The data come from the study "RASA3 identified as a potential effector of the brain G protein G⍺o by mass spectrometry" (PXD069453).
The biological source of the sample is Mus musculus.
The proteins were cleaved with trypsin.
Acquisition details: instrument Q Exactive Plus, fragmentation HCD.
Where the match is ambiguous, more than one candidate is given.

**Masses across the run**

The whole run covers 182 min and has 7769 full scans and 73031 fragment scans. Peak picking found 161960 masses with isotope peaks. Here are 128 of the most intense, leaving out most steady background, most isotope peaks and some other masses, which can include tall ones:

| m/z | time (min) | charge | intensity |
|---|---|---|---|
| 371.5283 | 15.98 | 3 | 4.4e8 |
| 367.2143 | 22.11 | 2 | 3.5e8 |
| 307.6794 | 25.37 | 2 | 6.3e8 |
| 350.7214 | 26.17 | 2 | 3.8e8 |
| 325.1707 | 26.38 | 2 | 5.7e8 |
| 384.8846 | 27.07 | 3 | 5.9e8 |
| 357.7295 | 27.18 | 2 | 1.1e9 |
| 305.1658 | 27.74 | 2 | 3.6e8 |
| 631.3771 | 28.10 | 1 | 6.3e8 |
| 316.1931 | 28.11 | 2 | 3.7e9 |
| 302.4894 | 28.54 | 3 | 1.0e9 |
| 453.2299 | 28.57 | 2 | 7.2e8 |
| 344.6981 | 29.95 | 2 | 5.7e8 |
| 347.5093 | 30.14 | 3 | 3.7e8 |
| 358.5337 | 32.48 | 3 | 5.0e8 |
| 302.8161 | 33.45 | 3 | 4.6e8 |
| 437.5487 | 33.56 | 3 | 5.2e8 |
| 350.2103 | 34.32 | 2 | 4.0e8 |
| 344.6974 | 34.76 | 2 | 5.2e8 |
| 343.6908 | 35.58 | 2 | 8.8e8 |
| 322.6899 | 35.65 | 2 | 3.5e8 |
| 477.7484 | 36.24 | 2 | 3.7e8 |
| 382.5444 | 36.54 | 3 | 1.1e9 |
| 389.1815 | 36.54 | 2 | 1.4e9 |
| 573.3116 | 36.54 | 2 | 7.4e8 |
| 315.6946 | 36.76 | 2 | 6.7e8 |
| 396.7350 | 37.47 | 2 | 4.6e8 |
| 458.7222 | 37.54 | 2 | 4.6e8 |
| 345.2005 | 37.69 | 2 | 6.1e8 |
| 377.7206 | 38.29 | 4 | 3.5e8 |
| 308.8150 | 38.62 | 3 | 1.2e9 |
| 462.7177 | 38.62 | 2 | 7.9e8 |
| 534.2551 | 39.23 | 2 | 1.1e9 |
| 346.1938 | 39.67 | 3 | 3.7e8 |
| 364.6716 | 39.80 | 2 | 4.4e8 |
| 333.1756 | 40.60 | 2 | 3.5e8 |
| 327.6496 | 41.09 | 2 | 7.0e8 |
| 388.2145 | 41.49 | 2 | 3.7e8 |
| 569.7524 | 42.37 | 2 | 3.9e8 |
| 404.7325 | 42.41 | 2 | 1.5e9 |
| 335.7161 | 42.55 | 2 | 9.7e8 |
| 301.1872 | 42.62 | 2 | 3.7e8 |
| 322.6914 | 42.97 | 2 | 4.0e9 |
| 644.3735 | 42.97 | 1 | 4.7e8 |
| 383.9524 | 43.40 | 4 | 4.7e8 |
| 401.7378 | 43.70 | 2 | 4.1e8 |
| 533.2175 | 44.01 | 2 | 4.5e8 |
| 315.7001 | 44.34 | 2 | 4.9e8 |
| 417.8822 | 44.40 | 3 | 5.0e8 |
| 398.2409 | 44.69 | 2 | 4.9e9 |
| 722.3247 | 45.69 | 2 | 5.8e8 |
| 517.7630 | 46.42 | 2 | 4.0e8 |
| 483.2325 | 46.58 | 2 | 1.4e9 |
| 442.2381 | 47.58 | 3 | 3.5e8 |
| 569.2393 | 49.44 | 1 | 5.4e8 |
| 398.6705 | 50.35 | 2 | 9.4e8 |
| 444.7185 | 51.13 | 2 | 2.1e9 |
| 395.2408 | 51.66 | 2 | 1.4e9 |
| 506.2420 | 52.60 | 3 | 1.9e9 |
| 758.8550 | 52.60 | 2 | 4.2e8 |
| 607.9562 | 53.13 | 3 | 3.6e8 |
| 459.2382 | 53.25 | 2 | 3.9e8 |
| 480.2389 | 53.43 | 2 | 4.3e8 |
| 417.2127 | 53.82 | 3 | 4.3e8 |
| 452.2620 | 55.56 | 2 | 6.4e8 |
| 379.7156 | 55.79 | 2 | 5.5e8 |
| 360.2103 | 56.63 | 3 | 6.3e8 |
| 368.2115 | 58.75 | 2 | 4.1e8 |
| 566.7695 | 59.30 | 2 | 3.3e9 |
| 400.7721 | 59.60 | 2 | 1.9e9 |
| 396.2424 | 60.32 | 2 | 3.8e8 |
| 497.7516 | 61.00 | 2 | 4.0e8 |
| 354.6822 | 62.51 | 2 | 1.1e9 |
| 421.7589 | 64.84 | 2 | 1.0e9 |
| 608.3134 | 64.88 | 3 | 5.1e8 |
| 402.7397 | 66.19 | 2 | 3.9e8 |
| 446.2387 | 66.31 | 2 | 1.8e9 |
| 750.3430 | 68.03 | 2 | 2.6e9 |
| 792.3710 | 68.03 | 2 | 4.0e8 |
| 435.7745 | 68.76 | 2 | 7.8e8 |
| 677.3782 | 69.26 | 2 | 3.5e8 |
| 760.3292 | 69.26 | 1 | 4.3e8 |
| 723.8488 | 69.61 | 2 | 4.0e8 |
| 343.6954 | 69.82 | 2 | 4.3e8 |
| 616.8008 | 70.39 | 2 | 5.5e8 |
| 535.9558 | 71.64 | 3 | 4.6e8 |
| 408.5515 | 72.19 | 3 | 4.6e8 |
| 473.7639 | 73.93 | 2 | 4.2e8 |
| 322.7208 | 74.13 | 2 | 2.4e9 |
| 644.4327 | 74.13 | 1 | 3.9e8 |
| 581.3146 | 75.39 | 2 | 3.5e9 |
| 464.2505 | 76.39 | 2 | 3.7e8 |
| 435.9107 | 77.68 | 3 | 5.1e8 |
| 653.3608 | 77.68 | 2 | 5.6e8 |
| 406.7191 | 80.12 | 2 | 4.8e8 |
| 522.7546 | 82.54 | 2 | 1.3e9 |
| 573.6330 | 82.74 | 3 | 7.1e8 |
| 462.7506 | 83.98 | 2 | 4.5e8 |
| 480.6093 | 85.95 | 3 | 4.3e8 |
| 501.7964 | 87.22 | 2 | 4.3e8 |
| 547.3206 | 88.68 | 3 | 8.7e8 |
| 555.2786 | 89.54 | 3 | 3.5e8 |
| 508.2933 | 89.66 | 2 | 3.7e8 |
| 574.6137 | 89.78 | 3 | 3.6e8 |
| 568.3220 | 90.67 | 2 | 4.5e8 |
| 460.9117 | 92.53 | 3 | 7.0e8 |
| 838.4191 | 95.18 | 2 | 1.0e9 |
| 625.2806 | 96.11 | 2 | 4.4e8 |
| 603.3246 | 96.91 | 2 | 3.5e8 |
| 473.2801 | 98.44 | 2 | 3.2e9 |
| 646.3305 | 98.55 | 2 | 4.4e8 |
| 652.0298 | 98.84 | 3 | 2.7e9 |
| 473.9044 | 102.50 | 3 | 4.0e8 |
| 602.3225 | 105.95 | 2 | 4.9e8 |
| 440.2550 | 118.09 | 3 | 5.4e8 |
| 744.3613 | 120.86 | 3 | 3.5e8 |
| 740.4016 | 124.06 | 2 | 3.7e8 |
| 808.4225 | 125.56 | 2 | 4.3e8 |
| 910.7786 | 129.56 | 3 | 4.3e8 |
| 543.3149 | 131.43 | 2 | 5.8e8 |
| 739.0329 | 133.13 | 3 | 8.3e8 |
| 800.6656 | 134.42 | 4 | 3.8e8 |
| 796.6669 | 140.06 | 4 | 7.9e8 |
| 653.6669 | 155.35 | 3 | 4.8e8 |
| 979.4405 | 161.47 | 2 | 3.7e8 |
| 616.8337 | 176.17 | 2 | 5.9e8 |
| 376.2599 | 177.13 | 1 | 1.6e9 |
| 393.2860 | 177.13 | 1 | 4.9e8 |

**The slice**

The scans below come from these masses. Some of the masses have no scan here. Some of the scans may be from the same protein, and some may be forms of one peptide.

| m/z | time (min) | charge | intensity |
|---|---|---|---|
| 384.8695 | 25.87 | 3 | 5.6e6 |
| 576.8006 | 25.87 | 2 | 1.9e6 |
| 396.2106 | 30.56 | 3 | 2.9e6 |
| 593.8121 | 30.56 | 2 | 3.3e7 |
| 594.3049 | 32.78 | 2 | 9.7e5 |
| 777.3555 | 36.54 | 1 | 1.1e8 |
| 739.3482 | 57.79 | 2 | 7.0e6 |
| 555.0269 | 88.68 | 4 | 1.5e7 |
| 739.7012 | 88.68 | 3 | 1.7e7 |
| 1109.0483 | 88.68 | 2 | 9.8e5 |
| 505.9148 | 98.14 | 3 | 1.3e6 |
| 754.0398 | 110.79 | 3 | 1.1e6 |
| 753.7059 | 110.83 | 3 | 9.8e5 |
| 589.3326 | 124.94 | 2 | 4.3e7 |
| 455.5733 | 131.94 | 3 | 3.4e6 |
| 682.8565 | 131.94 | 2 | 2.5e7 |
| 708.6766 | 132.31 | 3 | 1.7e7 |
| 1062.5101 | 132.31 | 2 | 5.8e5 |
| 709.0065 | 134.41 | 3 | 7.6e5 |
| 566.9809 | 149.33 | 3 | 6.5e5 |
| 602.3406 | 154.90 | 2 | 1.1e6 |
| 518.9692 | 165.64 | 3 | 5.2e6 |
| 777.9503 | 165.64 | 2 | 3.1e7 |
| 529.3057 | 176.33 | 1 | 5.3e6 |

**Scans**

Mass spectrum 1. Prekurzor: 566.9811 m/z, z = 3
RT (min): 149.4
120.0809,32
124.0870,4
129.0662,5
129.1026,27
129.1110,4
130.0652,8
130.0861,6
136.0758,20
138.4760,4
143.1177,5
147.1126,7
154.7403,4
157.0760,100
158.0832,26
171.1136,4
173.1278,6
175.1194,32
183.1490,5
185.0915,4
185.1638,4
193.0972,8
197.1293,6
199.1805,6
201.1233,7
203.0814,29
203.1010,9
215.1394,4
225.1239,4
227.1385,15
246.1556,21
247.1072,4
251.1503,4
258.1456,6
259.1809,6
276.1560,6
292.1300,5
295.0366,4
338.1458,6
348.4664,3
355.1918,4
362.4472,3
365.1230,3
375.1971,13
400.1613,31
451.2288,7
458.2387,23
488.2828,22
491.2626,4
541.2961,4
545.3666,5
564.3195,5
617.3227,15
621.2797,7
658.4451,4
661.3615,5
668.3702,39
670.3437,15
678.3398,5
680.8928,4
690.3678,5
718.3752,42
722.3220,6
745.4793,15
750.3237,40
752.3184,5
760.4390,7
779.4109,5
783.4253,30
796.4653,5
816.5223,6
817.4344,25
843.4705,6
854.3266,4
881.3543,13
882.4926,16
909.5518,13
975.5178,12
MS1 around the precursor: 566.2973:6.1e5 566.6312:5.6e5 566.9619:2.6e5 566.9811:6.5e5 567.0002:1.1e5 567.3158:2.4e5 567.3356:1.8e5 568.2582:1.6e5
Marked peaks: y1 (175.12); y2 (246.16); y3 (375.20); y4 (488.28); y5 (617.32); y6 (718.38); y7 (817.43); b1 (171.11); b4 (541.30); b5 (670.34); b6 (783.43); b7 (882.49); a1 (143.12)
Ranking:
1. [Acetyl]-KQELELVVTELEAR (prob. 0.35)

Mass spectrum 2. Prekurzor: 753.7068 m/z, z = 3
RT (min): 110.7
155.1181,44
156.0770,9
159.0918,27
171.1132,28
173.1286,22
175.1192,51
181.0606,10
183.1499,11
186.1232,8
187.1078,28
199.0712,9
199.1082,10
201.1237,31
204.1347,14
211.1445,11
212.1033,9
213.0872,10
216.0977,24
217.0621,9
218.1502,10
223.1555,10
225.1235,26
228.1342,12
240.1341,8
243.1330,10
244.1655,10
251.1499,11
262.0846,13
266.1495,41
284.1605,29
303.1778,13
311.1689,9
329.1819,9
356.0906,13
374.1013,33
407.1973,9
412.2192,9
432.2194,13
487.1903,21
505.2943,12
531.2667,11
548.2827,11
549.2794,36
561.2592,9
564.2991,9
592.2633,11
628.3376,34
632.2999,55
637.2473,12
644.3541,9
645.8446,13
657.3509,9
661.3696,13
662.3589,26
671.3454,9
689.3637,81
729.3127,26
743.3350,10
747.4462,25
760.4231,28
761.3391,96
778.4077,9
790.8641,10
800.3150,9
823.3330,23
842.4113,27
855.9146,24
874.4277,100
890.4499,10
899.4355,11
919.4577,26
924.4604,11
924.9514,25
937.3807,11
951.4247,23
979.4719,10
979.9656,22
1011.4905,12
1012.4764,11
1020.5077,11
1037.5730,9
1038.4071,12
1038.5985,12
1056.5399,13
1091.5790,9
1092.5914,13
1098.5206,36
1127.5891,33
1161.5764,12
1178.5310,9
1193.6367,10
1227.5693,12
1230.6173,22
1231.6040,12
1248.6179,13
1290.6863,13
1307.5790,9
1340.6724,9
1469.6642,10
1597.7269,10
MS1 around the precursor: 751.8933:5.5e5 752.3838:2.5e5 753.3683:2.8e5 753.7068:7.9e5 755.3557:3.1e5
Marked peaks: y1 (175.12); y3 (303.18); y4 (432.22); y5 (561.26); y6 (632.30); y7 (761.34); y8 (874.43); y9 (1011.49); y10 (1098.52); y11 (1227.57); y13 (1469.66); y14 (1597.73); y15++ (855.91); y16++ (924.46); b2 (284.16); b3 (412.22); b4 (549.28); b5 (662.36); b7 (919.46); b9 (1161.58); b10 (1248.62); y7-H2O (743.34); y14-NH3++ (790.86); y17-H2O++ (979.47); y17-NH3++ (979.97); b2-H2O (266.15); b4-H2O (531.27); b5-H2O (644.35); b10-H2O (1230.62); b10-NH3 (1231.60)
Ranking:
1. [Acetyl]-LQQHIQELESHLEAEEGAR (prob. 0.85)

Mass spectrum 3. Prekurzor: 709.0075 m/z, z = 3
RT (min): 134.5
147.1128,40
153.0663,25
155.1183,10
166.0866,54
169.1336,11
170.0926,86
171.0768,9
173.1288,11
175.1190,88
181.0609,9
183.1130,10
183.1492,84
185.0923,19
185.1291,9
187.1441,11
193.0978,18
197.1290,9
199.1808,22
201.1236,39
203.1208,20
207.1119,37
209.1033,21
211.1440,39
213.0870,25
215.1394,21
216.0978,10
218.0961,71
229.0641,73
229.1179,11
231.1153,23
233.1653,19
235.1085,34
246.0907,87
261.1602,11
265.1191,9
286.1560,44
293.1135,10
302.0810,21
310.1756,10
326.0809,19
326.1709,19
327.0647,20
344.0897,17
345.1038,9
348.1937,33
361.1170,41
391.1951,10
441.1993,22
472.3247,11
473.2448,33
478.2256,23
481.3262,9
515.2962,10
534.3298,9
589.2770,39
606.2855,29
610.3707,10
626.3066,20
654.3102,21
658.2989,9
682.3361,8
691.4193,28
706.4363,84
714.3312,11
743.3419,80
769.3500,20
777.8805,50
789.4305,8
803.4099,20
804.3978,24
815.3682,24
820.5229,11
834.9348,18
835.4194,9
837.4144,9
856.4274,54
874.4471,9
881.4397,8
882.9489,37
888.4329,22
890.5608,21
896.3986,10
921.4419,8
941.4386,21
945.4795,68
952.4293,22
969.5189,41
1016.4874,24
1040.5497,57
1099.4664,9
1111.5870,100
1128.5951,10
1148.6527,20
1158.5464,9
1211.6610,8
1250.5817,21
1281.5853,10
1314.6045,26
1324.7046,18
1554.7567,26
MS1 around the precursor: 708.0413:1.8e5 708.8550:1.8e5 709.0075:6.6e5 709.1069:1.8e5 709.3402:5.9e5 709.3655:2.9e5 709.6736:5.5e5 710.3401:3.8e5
Marked peaks: y1 (175.12); y3 (391.20); y4 (478.23); y5 (606.29); y6 (743.34); y7 (856.43); y8 (969.52); y9 (1040.55); y10 (1111.59); y12 (1324.70); y14 (1554.76); y14++ (777.88); y16++ (882.95); b2 (246.09); b3 (361.12); b2-NH3 (229.06); b3-NH3 (344.09); a2 (218.10); int. DPL (326.17); int. N[Deamidated]DN (345.10); int. DPLN[Deamidated] (441.20); int. PLN[Deamidated]DNV (654.31)
Ranking:
1. NMDPLN[Deamidated]DNVAALLHQSTDR (prob. 0.75)
2. NMDPLNDN[Deamidated]VAALLHQSTDR (prob. 0.20)

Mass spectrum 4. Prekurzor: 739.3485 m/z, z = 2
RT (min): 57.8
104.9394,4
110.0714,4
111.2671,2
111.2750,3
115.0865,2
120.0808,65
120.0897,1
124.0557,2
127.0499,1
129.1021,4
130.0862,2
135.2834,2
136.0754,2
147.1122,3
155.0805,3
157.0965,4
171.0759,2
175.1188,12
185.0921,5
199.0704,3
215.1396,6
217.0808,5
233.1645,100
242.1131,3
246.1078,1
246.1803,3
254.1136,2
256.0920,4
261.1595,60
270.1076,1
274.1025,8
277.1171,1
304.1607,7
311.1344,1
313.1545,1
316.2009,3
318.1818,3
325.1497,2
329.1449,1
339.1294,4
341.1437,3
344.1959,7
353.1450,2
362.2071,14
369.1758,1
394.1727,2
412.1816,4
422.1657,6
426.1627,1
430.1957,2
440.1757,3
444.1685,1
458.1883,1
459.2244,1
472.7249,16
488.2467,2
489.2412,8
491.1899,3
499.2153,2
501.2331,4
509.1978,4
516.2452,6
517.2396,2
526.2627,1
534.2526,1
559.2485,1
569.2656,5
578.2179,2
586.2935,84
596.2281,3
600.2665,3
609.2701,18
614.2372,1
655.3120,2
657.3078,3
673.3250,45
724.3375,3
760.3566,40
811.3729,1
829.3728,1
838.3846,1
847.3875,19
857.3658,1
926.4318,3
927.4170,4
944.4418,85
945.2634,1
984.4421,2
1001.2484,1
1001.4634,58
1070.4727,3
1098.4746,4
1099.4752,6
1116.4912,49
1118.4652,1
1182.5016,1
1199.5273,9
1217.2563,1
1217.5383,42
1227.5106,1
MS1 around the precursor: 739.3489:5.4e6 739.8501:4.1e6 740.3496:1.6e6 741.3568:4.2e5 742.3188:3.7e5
Marked peaks: y1 (175.12); y2 (304.16); y4 (489.24); y5 (586.29); y6 (673.33); y7 (760.36); y8 (847.39); y9 (944.44); y9++ (472.72); y10 (1001.46); y10++ (501.23); y11 (1116.49); y12 (1217.54); y12++ (609.27); b2 (261.16); b3 (362.21); b5 (534.25); y5-NH3 (569.27); y6-H2O (655.31); y8-H2O (829.37); y9-H2O (926.43); y9-NH3 (927.42); y10-NH3 (984.44); y11-H2O (1098.47); y12-H2O (1199.53); y12-H2O++ (600.27); y13-NH3++ (657.31); b3-H2O (344.20); b4-H2O (459.22); b5-H2O (516.25); a2 (233.16); int. GP (155.08); int. PS-CO (157.10); int. PS (185.09); int. TN[Deamidated]-H2O (199.07); int. LT (215.14); int. TN[Deamidated] (217.08); int. GPS (242.11); int. TN[Deamidated]G-H2O (256.09); int. N[Deamidated]GP (270.11); int. TN[Deamidated]G (274.10); int. GPSS (329.14); int. PGQE (412.18); F immonium (120.08)
Ranking:
1. FLTN[Deamidated]GPSSSPGQER (prob. 0.99)

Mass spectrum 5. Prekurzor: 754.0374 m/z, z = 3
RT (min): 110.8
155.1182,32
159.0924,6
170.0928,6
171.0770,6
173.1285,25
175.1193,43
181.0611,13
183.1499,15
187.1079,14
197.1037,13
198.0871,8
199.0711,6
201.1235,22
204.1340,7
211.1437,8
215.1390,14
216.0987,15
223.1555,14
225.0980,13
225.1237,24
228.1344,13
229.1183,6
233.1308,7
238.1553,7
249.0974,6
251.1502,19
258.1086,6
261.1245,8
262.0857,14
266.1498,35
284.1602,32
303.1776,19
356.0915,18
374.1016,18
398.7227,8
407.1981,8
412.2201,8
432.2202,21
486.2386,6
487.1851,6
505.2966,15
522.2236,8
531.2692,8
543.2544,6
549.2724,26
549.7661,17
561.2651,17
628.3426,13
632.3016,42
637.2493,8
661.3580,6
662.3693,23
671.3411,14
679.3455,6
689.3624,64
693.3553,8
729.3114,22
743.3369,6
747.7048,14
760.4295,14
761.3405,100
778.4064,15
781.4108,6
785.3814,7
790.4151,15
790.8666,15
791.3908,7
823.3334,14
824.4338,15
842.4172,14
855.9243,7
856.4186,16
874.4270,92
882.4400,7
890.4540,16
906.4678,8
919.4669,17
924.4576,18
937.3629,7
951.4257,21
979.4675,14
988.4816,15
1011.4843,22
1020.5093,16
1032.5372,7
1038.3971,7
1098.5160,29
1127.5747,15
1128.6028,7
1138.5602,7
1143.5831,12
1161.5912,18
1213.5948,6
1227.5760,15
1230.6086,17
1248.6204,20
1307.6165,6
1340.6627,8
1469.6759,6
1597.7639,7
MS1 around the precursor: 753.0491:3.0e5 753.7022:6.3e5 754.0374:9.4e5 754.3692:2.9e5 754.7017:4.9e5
Compared with scan 2, the neutral mass is about 0.99 Da heavier. Shared peaks include that scan's y7, y8, y9, y10, y11, y13, y15++ and y16++.
Marked peaks: y1 (175.12); y3 (303.18); y4 (432.22); y5 (561.27); y6 (632.30); y7 (761.34); y8 (874.43); y9 (1011.48); y10 (1098.52); y10++ (549.77); y11 (1227.58); y12 (1340.66); y13 (1469.68); y14 (1597.76); y15++ (855.92); y16++ (924.46); y17++ (988.48); b16++ (979.47); y5-H2O (543.25); y7-H2O (743.34); y8-H2O (856.42); y14-NH3++ (790.87); int. EGA (258.11)
Ranking:
1. [Carbamyl]-LQQHIQELESHLEAEEGAR (prob. 0.85)

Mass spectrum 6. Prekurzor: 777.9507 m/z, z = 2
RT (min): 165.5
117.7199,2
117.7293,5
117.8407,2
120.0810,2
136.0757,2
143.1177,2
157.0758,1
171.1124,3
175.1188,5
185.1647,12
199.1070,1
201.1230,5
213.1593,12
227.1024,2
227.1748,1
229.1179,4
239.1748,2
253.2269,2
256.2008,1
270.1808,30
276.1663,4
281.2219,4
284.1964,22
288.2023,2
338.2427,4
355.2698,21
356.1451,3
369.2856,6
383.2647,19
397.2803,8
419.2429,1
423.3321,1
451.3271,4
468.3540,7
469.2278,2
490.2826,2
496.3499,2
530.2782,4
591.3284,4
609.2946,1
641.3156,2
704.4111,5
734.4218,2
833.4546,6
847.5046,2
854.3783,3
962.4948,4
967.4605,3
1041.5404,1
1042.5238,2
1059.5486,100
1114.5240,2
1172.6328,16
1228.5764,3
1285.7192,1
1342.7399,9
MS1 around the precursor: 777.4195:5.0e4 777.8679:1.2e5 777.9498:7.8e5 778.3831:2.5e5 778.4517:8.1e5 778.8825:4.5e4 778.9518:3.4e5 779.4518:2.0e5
Marked peaks: y1 (175.12); y2 (288.20); y3 (419.24); y4 (490.28); y5 (591.33); y6 (704.41); y7 (833.45); y8 (962.49); y9 (1059.55); y9++ (530.28); y10 (1172.63); y11 (1285.72); y12 (1342.74); b2 (213.16); b3 (270.18); b4 (383.26); b5 (496.35); y9-H2O (1041.54); y9-NH3 (1042.52); a2 (185.16); a4 (355.27); a5 (468.35); int. LG-CO (143.12); int. LG (171.11); int. PE-CO (199.11); int. PE (227.10); int. LL (227.17); int. LGL (284.20); int. PEE (356.15); int. LGLL (397.28); int. LPEE (469.23); int. PEEITA (641.32)
Ranking:
1. VLGLLPEEITAMLR (prob. 0.99)

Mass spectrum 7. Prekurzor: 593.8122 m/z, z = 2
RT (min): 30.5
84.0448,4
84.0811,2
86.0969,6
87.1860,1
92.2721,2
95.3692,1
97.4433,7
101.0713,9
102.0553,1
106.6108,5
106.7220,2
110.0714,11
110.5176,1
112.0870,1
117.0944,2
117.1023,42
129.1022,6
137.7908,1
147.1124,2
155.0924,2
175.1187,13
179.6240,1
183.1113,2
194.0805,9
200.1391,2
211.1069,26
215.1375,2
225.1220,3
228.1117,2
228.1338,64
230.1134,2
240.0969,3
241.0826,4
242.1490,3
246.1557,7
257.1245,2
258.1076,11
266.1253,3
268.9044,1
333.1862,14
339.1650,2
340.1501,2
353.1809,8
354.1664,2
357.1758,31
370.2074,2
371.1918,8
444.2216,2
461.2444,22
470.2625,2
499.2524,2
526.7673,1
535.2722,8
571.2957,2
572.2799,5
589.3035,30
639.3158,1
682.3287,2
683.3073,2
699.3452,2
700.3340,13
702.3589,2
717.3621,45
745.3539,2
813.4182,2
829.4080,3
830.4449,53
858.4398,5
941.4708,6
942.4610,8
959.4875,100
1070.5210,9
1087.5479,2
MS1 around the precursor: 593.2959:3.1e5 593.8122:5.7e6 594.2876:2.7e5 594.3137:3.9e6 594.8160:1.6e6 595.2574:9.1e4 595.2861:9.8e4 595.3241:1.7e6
Marked peaks: y1 (175.12); y2 (246.16); y3 (333.19); y4 (461.24); y5 (589.30); y6 (717.36); y7 (830.44); y8 (959.49); y9 (1087.55); b2 (228.13); b3 (357.18); b4 (470.26); b8 (941.47); y4-NH3 (444.22); y5-H2O (571.30); y5-NH3 (572.28); y6-H2O (699.35); y6-NH3 (700.33); y7-NH3 (813.42); y8-NH3 (942.46); y9-NH3 (1070.52); y9-H2O++ (535.27); b2-NH3 (211.11); b3-H2O (339.17); b3-NH3 (340.15); a2 (200.14); int. QE-CO (230.11); int. QE-H2O (240.10); int. LQ (242.15); int. QQ (257.12); int. QE (258.11); int. QEL-H2O (353.18); int. LQQ (370.21); int. QEL (371.19); int. QELQ (499.25); E-H2O immonium (84.04); L/I immonium (86.10); Q immonium (101.07); E immonium (102.06); R-NH3 immonium (112.09)
Ranking:
1. VQELQQQSAR (prob. 0.99)

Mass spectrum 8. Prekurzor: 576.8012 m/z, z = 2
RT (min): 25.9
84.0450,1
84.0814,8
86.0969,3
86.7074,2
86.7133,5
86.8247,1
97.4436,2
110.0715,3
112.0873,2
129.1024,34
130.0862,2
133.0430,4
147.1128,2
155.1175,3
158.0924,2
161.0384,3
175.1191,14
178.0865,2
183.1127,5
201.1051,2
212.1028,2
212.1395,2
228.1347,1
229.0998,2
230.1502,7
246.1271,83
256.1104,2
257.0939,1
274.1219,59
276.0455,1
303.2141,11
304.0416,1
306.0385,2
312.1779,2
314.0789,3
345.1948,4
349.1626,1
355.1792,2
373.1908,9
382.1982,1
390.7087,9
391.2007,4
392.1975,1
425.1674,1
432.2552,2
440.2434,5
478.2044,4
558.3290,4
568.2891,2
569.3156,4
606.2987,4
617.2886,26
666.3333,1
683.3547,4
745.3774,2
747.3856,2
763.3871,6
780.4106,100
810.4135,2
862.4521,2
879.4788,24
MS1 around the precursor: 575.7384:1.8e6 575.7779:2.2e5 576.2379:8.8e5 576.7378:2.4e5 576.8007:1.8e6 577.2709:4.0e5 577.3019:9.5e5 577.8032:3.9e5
Marked peaks: y1 (175.12); y2 (303.21); y3 (432.26); y4 (569.32); y5 (683.35); y6 (780.41); y6++ (390.71); y7 (879.48); y7++ (440.24); b2 (274.12); b3 (373.19); y1-NH3 (158.09); y5-NH3 (666.33); y6-NH3 (763.39); y6-NH3++ (382.20); y7-NH3 (862.45); b2-H2O (256.11); b3-H2O (355.18); a1 (133.04); a2 (246.13); a3 (345.19); p-NH3++ (568.29); int. PN (212.10); int. PNH (349.16); int. PNHE (478.20); int. PNHEK (606.30); E-H2O immonium (84.05); K-NH3 immonium (84.08); L/I immonium (86.10); H immonium (110.07); R-NH3 immonium (112.09)
Ranking:
1. C[Carbamidomethyl]IVPNHEKR (prob. 0.99)

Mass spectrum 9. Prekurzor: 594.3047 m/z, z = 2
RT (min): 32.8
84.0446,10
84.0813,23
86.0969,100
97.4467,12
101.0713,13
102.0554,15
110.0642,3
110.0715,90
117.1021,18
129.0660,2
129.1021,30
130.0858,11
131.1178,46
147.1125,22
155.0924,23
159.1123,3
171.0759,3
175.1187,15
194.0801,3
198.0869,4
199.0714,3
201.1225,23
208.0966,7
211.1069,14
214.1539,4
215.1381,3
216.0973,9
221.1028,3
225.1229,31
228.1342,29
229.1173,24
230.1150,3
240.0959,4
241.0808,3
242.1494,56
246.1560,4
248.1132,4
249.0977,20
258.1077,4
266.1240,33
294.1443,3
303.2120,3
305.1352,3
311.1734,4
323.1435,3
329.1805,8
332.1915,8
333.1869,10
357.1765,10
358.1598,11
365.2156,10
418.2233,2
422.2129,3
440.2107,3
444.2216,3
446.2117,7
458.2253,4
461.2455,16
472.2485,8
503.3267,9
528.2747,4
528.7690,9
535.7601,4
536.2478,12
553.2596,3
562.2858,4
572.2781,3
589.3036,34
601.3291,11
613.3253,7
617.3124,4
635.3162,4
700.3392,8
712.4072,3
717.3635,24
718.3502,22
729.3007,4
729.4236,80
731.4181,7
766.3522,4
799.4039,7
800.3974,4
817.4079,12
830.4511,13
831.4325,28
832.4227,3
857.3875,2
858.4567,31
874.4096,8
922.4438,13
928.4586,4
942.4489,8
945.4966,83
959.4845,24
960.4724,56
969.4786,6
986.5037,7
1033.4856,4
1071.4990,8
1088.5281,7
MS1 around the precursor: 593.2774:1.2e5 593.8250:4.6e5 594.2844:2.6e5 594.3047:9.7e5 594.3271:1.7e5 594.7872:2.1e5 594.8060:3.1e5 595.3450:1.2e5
Compared with scan 7, the neutral mass is about 0.99 Da heavier. Recurring here: that scan's b2, b3, y1, y2, y3, y4 and y5. Shifted by that mass: that scan's b8 to 942.45, y6 to 718.35, y7 to 831.43, y8 to 960.47, y9 to 1088.53.
Marked peaks: y1 (175.12); y2 (246.16); y3 (333.19); y4 (461.25); y5 (589.30); y6 (718.35); y7 (831.43); y8 (960.47); y9 (1088.53); b2 (228.13); b3 (357.18); b8 (942.45); y4-NH3 (444.22); y5-NH3 (572.28); y6-H2O (700.34); y9-NH3 (1071.50); y9-H2O++ (535.76); b2-NH3 (211.11); a3 (329.18); E-H2O immonium (84.04); L/I immonium (86.10); Q immonium (101.07); E immonium (102.06)
Ranking:
1. VQELQ[Deamidated]QQSAR (prob. 0.95)

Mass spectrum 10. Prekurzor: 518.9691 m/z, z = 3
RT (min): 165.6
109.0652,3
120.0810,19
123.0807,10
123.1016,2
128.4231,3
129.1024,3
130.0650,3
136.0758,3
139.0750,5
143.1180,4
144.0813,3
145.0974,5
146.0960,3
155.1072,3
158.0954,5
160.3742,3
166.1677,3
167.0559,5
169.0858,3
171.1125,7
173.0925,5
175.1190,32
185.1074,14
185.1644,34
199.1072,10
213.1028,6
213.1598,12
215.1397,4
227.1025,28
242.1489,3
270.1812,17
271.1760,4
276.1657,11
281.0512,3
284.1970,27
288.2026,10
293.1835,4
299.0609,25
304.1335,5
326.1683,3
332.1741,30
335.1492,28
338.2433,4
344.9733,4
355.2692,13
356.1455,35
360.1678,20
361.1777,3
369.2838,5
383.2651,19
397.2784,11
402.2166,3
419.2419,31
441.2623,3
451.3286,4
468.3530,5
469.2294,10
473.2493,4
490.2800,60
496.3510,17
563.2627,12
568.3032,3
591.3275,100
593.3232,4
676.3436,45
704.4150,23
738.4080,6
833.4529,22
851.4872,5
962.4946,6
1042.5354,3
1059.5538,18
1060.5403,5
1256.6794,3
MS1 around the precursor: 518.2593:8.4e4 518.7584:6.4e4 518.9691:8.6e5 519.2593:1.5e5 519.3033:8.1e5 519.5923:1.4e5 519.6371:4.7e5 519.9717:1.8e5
Same neutral mass as scan 6, in a different charge state and at about the same time. Shared peaks include that scan's y2, y3, y4, y5, y6, y7, y8 and y9.
Marked peaks: y1 (175.12); y2 (288.20); y3 (419.24); y4 (490.28); y5 (591.33); y6 (704.42); y7 (833.45); y8 (962.49); y9 (1059.55); b2 (213.16); b3 (270.18); b4 (383.27); b5 (496.35); b8 (851.49); y2-NH3 (271.18); y3-NH3 (402.22); y4-NH3 (473.25); a2 (185.16); a4 (355.27); a5 (468.35); int. LG-CO (143.12); int. TA-CO (145.10); int. LG (171.11); int. TA (173.09); int. PE-CO (199.11); int. IT (215.14); int. PE (227.10); int. LGL (284.20); int. TAM (304.13); int. PEE (356.15); int. LGLL (397.28); int. LPEE (469.23)
Ranking:
1. VLGLLPEEITAMLR (prob. 0.99)

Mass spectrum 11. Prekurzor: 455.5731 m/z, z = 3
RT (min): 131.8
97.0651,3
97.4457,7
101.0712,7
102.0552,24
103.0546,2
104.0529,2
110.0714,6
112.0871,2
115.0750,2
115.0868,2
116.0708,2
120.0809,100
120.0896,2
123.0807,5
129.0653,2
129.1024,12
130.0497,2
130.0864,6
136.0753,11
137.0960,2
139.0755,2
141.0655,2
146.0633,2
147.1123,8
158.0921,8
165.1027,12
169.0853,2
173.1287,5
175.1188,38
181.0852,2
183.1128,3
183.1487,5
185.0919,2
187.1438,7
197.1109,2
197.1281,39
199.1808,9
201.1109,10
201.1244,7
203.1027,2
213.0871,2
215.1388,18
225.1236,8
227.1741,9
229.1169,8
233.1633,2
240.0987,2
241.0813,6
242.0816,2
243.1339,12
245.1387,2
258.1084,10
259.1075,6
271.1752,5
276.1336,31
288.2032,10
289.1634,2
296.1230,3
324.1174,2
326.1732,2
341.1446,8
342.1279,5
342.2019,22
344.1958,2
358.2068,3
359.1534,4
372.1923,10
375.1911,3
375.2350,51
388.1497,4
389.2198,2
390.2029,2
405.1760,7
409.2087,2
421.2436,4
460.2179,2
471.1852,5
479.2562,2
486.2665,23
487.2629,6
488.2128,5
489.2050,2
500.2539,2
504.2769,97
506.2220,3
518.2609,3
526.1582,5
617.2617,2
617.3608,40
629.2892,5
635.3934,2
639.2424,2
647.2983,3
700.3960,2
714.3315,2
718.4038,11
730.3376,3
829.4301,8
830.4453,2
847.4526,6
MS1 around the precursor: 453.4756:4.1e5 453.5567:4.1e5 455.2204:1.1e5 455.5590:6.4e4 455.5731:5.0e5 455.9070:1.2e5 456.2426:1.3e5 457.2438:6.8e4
Marked peaks: y1 (175.12); y2 (288.20); y3 (375.24); y4 (504.28); y5 (617.36); y6 (718.40); y7 (847.45); b2 (243.13); b3 (390.20); b4 (518.26); b5 (647.30); y1-NH3 (158.09); y2-NH3 (271.18); y3-NH3 (358.21); y4-H2O (486.27); y6-H2O (700.40); y8-H2O++ (479.26); b2-H2O (225.12); b3-H2O (372.19); b4-H2O (500.25); b5-H2O (629.29); b6-H2O (730.34); a1 (102.06); a2 (215.14); int. SL-CO (173.13); int. SL-H2O (183.11); int. SL (201.12); int. QE-H2O (240.10); int. QE (258.11); int. FQ (276.13); int. QET-H2O (341.14); int. QET (359.15); int. LFQ (389.22); int. FQE (405.18); int. FQET (506.22); Q immonium (101.07); R-NH3 immonium (112.09); F immonium (120.08)
Ranking:
1. ELFQETLESLR (prob. 0.99)

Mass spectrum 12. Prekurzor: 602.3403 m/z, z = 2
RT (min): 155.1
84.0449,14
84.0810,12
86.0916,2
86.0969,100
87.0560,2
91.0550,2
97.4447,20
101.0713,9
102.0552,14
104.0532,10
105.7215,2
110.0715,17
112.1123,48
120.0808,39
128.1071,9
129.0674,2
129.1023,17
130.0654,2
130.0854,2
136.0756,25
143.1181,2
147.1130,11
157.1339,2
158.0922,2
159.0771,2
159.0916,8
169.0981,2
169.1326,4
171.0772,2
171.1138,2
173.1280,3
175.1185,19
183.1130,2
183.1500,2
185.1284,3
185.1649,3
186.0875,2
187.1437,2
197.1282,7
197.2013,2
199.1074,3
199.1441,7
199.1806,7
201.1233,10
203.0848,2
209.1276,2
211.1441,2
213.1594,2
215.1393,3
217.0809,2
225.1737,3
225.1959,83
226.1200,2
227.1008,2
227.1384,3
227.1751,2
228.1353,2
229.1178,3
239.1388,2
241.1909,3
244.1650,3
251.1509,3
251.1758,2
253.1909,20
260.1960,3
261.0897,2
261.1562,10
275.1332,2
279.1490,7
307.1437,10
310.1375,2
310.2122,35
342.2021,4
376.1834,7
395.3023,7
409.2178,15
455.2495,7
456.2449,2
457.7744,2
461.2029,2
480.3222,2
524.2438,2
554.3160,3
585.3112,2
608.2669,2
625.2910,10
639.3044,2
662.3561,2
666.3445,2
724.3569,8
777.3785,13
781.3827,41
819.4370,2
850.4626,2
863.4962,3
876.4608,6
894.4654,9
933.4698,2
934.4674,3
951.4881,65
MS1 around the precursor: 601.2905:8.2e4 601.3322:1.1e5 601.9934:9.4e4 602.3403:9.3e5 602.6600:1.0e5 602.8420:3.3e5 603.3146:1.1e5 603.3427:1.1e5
Marked peaks: y1 (175.12); y3 (409.22); y4 (524.24); y5 (625.29); y6 (724.36); y7 (781.38); y8 (894.47); y9 (951.49); b2 (253.19); b3 (310.21); b5 (480.32); y1-NH3 (158.09); y5-NH3 (608.27); y8-H2O (876.46); y9-H2O (933.47); y9-NH3 (934.47); a1 (112.11); a2 (225.20); int. LG-CO (143.12); int. LG (171.11); int. VT-CO (173.13); int. VT-H2O (183.11); int. VT (201.12); int. TD (217.08); int. GLG (228.14); L/I immonium (86.10); F immonium (120.08)
Ranking:
1. [Delta:H(2)C(2)]-LLGLGVTDFSR (prob. 0.80)

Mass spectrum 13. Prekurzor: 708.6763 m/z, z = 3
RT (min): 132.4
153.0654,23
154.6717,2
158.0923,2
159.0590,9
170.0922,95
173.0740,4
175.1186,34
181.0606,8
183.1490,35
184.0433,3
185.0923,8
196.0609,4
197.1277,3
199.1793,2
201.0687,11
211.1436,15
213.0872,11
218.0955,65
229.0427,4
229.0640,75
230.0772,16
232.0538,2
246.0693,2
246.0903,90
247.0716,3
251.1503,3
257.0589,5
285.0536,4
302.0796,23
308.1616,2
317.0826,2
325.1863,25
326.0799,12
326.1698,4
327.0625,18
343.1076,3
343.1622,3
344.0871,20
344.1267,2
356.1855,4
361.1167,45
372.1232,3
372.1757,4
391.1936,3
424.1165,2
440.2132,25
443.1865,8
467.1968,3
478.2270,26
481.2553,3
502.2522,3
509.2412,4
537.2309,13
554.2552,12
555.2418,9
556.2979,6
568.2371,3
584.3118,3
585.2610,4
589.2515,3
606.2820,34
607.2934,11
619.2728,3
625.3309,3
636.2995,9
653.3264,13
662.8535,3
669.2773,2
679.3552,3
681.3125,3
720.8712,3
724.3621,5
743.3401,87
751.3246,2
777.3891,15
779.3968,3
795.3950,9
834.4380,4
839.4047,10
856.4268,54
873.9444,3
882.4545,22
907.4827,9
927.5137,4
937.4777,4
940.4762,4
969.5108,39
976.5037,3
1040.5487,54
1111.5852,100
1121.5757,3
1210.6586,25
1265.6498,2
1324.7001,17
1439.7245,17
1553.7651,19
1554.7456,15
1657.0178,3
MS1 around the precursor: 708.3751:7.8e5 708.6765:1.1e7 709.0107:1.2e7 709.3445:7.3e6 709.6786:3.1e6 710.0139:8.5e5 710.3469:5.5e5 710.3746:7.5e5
Marked peaks: y1 (175.12); y3 (391.19); y4 (478.23); y5 (606.28); y6 (743.34); y6++ (372.18); y7 (856.43); y8 (969.51); y9 (1040.55); y10 (1111.59); y10++ (556.30); y11 (1210.66); y12 (1324.70); y12++ (662.85); y13 (1439.72); y14 (1553.77); y14++ (777.39); y16++ (882.45); b2 (246.09); b3 (361.12); y1-NH3 (158.09); y5-NH3 (589.25); y7-NH3 (839.40); y16-NH3++ (873.94); b2-NH3 (229.06); b3-H2O (343.11); b3-NH3 (344.09); a2 (218.10); int. PL-CO (183.15); int. DP-CO (185.09); int. PL (211.14); int. DP (213.09); int. ND (230.08); int. LH (251.15); int. PLN (325.19); int. DPL (326.17); int. LND (343.16); int. MDP (344.13); int. DPLN (440.21); int. NDNV (443.19); int. PLNDN (554.26); int. PLNDNV (653.33)
Ranking:
1. NMDPLNDNVAALLHQSTDR (prob. 0.99)

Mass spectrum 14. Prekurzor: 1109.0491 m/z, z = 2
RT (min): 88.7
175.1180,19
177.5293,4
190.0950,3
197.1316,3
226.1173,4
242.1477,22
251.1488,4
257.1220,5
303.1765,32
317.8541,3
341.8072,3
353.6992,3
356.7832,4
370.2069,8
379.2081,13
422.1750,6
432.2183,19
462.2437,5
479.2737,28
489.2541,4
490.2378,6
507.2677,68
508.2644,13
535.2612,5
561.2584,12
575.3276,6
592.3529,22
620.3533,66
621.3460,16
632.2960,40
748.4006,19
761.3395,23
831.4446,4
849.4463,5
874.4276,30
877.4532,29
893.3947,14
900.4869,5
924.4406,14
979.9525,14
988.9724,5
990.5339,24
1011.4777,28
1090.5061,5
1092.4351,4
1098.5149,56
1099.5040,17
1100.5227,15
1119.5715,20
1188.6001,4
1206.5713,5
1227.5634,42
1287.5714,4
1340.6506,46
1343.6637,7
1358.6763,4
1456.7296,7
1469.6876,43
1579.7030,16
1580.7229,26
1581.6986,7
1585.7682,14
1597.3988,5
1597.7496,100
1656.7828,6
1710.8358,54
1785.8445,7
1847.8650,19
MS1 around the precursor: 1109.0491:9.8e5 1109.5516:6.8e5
Compared with scan 2, the neutral mass is about 42.01 Da lighter. The peaks in common include that scan's y7, y8, y9, y10, y11, y13, y14 and y16++. Shifted by that mass: that scan's b2 to 242.15, b3 to 370.21, b4 to 507.27, b5 to 620.35, b7 to 877.45.
Marked peaks: y1 (175.12); y3 (303.18); y4 (432.22); y5 (561.26); y6 (632.30); y7 (761.34); y8 (874.43); y9 (1011.48); y10 (1098.51); y11 (1227.56); y12 (1340.65); y13 (1469.69); y14 (1597.75); y15 (1710.84); y16 (1847.87); y16++ (924.44); b2 (242.15); b3 (370.21); b4 (507.27); b5 (620.35); b6 (748.40); b7 (877.45); b8 (990.53); b9 (1119.57); b11 (1343.66); b12 (1456.73); b13 (1585.77); b15 (1785.84); y14-NH3 (1580.72); y17-NH3++ (979.95); b4-H2O (489.25); b4-NH3 (490.24); b10-H2O (1188.60); a4 (479.27); a5 (592.35); p-NH3++ (1100.52); int. HI (251.15); int. QQ (257.12); int. QHI (379.21)
Ranking:
1. LQQHIQELESHLEAEEGAR (prob. 0.99)

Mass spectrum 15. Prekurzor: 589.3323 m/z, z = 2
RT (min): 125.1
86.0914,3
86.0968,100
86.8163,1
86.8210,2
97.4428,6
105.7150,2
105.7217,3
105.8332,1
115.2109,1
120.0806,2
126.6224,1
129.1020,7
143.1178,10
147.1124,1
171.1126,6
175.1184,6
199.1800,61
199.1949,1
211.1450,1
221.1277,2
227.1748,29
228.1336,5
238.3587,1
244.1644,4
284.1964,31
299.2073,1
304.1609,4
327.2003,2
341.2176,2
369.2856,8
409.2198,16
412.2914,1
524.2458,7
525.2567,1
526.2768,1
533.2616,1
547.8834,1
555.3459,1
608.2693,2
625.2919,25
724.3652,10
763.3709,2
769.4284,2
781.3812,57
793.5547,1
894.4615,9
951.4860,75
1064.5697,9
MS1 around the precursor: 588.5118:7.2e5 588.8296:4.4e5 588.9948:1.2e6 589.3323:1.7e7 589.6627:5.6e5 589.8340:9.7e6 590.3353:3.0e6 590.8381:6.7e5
Marked peaks: y1 (175.12); y3 (409.22); y4 (524.25); y5 (625.29); y6 (724.37); y7 (781.38); y8 (894.46); y9 (951.49); y10 (1064.57); b2 (227.17); b3 (284.20); y5-NH3 (608.27); y7-H2O (763.37); a2 (199.18); int. LG-CO (143.12); int. LG (171.11); int. GLG (228.13); int. GLGV (327.20); int. LGLG (341.22); L/I immonium (86.10); F immonium (120.08)
Ranking:
1. LLGLGVTDFSR (prob. 0.99)

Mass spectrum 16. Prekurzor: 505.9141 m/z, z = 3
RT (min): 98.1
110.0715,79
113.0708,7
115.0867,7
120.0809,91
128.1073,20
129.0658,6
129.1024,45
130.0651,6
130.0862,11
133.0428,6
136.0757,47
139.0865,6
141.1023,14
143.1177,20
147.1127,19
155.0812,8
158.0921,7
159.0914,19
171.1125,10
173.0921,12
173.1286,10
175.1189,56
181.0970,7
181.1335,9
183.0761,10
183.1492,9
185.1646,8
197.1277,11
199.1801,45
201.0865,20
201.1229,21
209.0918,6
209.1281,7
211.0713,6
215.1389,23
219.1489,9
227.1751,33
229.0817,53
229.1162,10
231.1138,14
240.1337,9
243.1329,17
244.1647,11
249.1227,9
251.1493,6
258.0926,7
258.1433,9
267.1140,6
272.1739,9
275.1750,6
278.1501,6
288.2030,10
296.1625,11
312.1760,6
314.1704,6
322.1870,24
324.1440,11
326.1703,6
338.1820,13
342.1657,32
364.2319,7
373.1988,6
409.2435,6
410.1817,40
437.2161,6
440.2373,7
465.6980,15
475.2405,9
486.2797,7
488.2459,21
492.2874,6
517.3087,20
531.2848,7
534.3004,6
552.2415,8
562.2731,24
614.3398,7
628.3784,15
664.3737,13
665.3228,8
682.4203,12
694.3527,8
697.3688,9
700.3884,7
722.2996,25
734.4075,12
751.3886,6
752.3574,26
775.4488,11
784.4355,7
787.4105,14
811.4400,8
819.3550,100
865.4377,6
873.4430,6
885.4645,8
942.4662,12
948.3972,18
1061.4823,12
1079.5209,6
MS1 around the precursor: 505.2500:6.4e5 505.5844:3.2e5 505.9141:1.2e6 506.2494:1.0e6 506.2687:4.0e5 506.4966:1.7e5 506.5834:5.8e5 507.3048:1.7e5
Marked peaks: y1 (175.12); y2 (338.18); y3 (475.24); y4 (562.27); y5 (722.30); y6 (819.36); y6++ (410.18); y7 (948.40); y8 (1061.48); b2 (229.08); b3 (342.17); y1-NH3 (158.09); y7-H2O++ (465.70); b2-H2O (211.07); a2 (201.09); a3 (314.17); H immonium (110.07); C(cam) immonium (133.04); Y immonium (136.08)
Ranking:
1. [Acetyl]-ADLLLEPC[Carbamidomethyl]SHYR (prob. 0.85)

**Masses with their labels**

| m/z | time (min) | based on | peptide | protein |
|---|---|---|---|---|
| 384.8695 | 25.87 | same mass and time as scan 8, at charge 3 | C[Carbamidomethyl]IVPNHEKR | Myh14 |
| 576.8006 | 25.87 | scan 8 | C[Carbamidomethyl]IVPNHEKR | Myh14 |
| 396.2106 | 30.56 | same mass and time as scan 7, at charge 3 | VQELQQQSAR | Myh14 |
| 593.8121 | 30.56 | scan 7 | VQELQQQSAR | Myh14 |
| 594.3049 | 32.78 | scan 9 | VQELQ[Deamidated]QQSAR | Myh14 |
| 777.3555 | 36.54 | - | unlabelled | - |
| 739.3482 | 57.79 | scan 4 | FLTN[Deamidated]GPSSSPGQER | Myh14 |
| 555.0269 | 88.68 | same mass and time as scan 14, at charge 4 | LQQHIQELESHLEAEEGAR | Myh14 |
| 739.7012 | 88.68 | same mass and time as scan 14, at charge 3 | LQQHIQELESHLEAEEGAR | Myh14 |
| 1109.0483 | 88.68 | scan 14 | LQQHIQELESHLEAEEGAR | Myh14 |
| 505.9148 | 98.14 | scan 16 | [Acetyl]-ADLLLEPC[Carbamidomethyl]SHYR | Myh14 |
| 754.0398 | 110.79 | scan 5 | [Carbamyl]-LQQHIQELESHLEAEEGAR | Myh14 |
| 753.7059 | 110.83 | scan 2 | [Acetyl]-LQQHIQELESHLEAEEGAR | Myh14 |
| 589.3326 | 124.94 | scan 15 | LLGLGVTDFSR | Myh14 |
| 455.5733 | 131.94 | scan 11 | ELFQETLESLR | Myh14 |
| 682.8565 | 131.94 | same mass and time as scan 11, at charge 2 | ELFQETLESLR | Myh14 |
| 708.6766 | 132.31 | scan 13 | NMDPLNDNVAALLHQSTDR | Myh14 |
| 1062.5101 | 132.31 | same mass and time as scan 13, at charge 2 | NMDPLNDNVAALLHQSTDR | Myh14 |
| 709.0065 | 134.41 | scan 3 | NMDPLN[Deamidated]DNVAALLHQSTDR (site uncertain) | Myh14 |
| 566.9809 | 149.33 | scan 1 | [Acetyl]-KQELELVVTELEAR (only a guess) | Myh14, if the peptide is right |
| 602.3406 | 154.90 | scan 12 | [Delta:H(2)C(2)]-LLGLGVTDFSR (uncertain) | Myh14, if the peptide is right |
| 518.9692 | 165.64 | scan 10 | VLGLLPEEITAMLR | Myh14 |
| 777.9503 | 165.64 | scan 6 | VLGLLPEEITAMLR | Myh14 |
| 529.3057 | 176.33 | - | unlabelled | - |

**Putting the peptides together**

- Scans 2, 3, 4, 5, 6, 7, 8, 9, 10, 11, 13, 14, 15 and 16: 9 peptides of Myosin-14 (Myh14, Q6URW6). These scans cover residues 321-371, 407-417, 618-636, 699-707, 885-894 and 969-987 of its 2000 residues. Scans 1 and 12 may belong here too.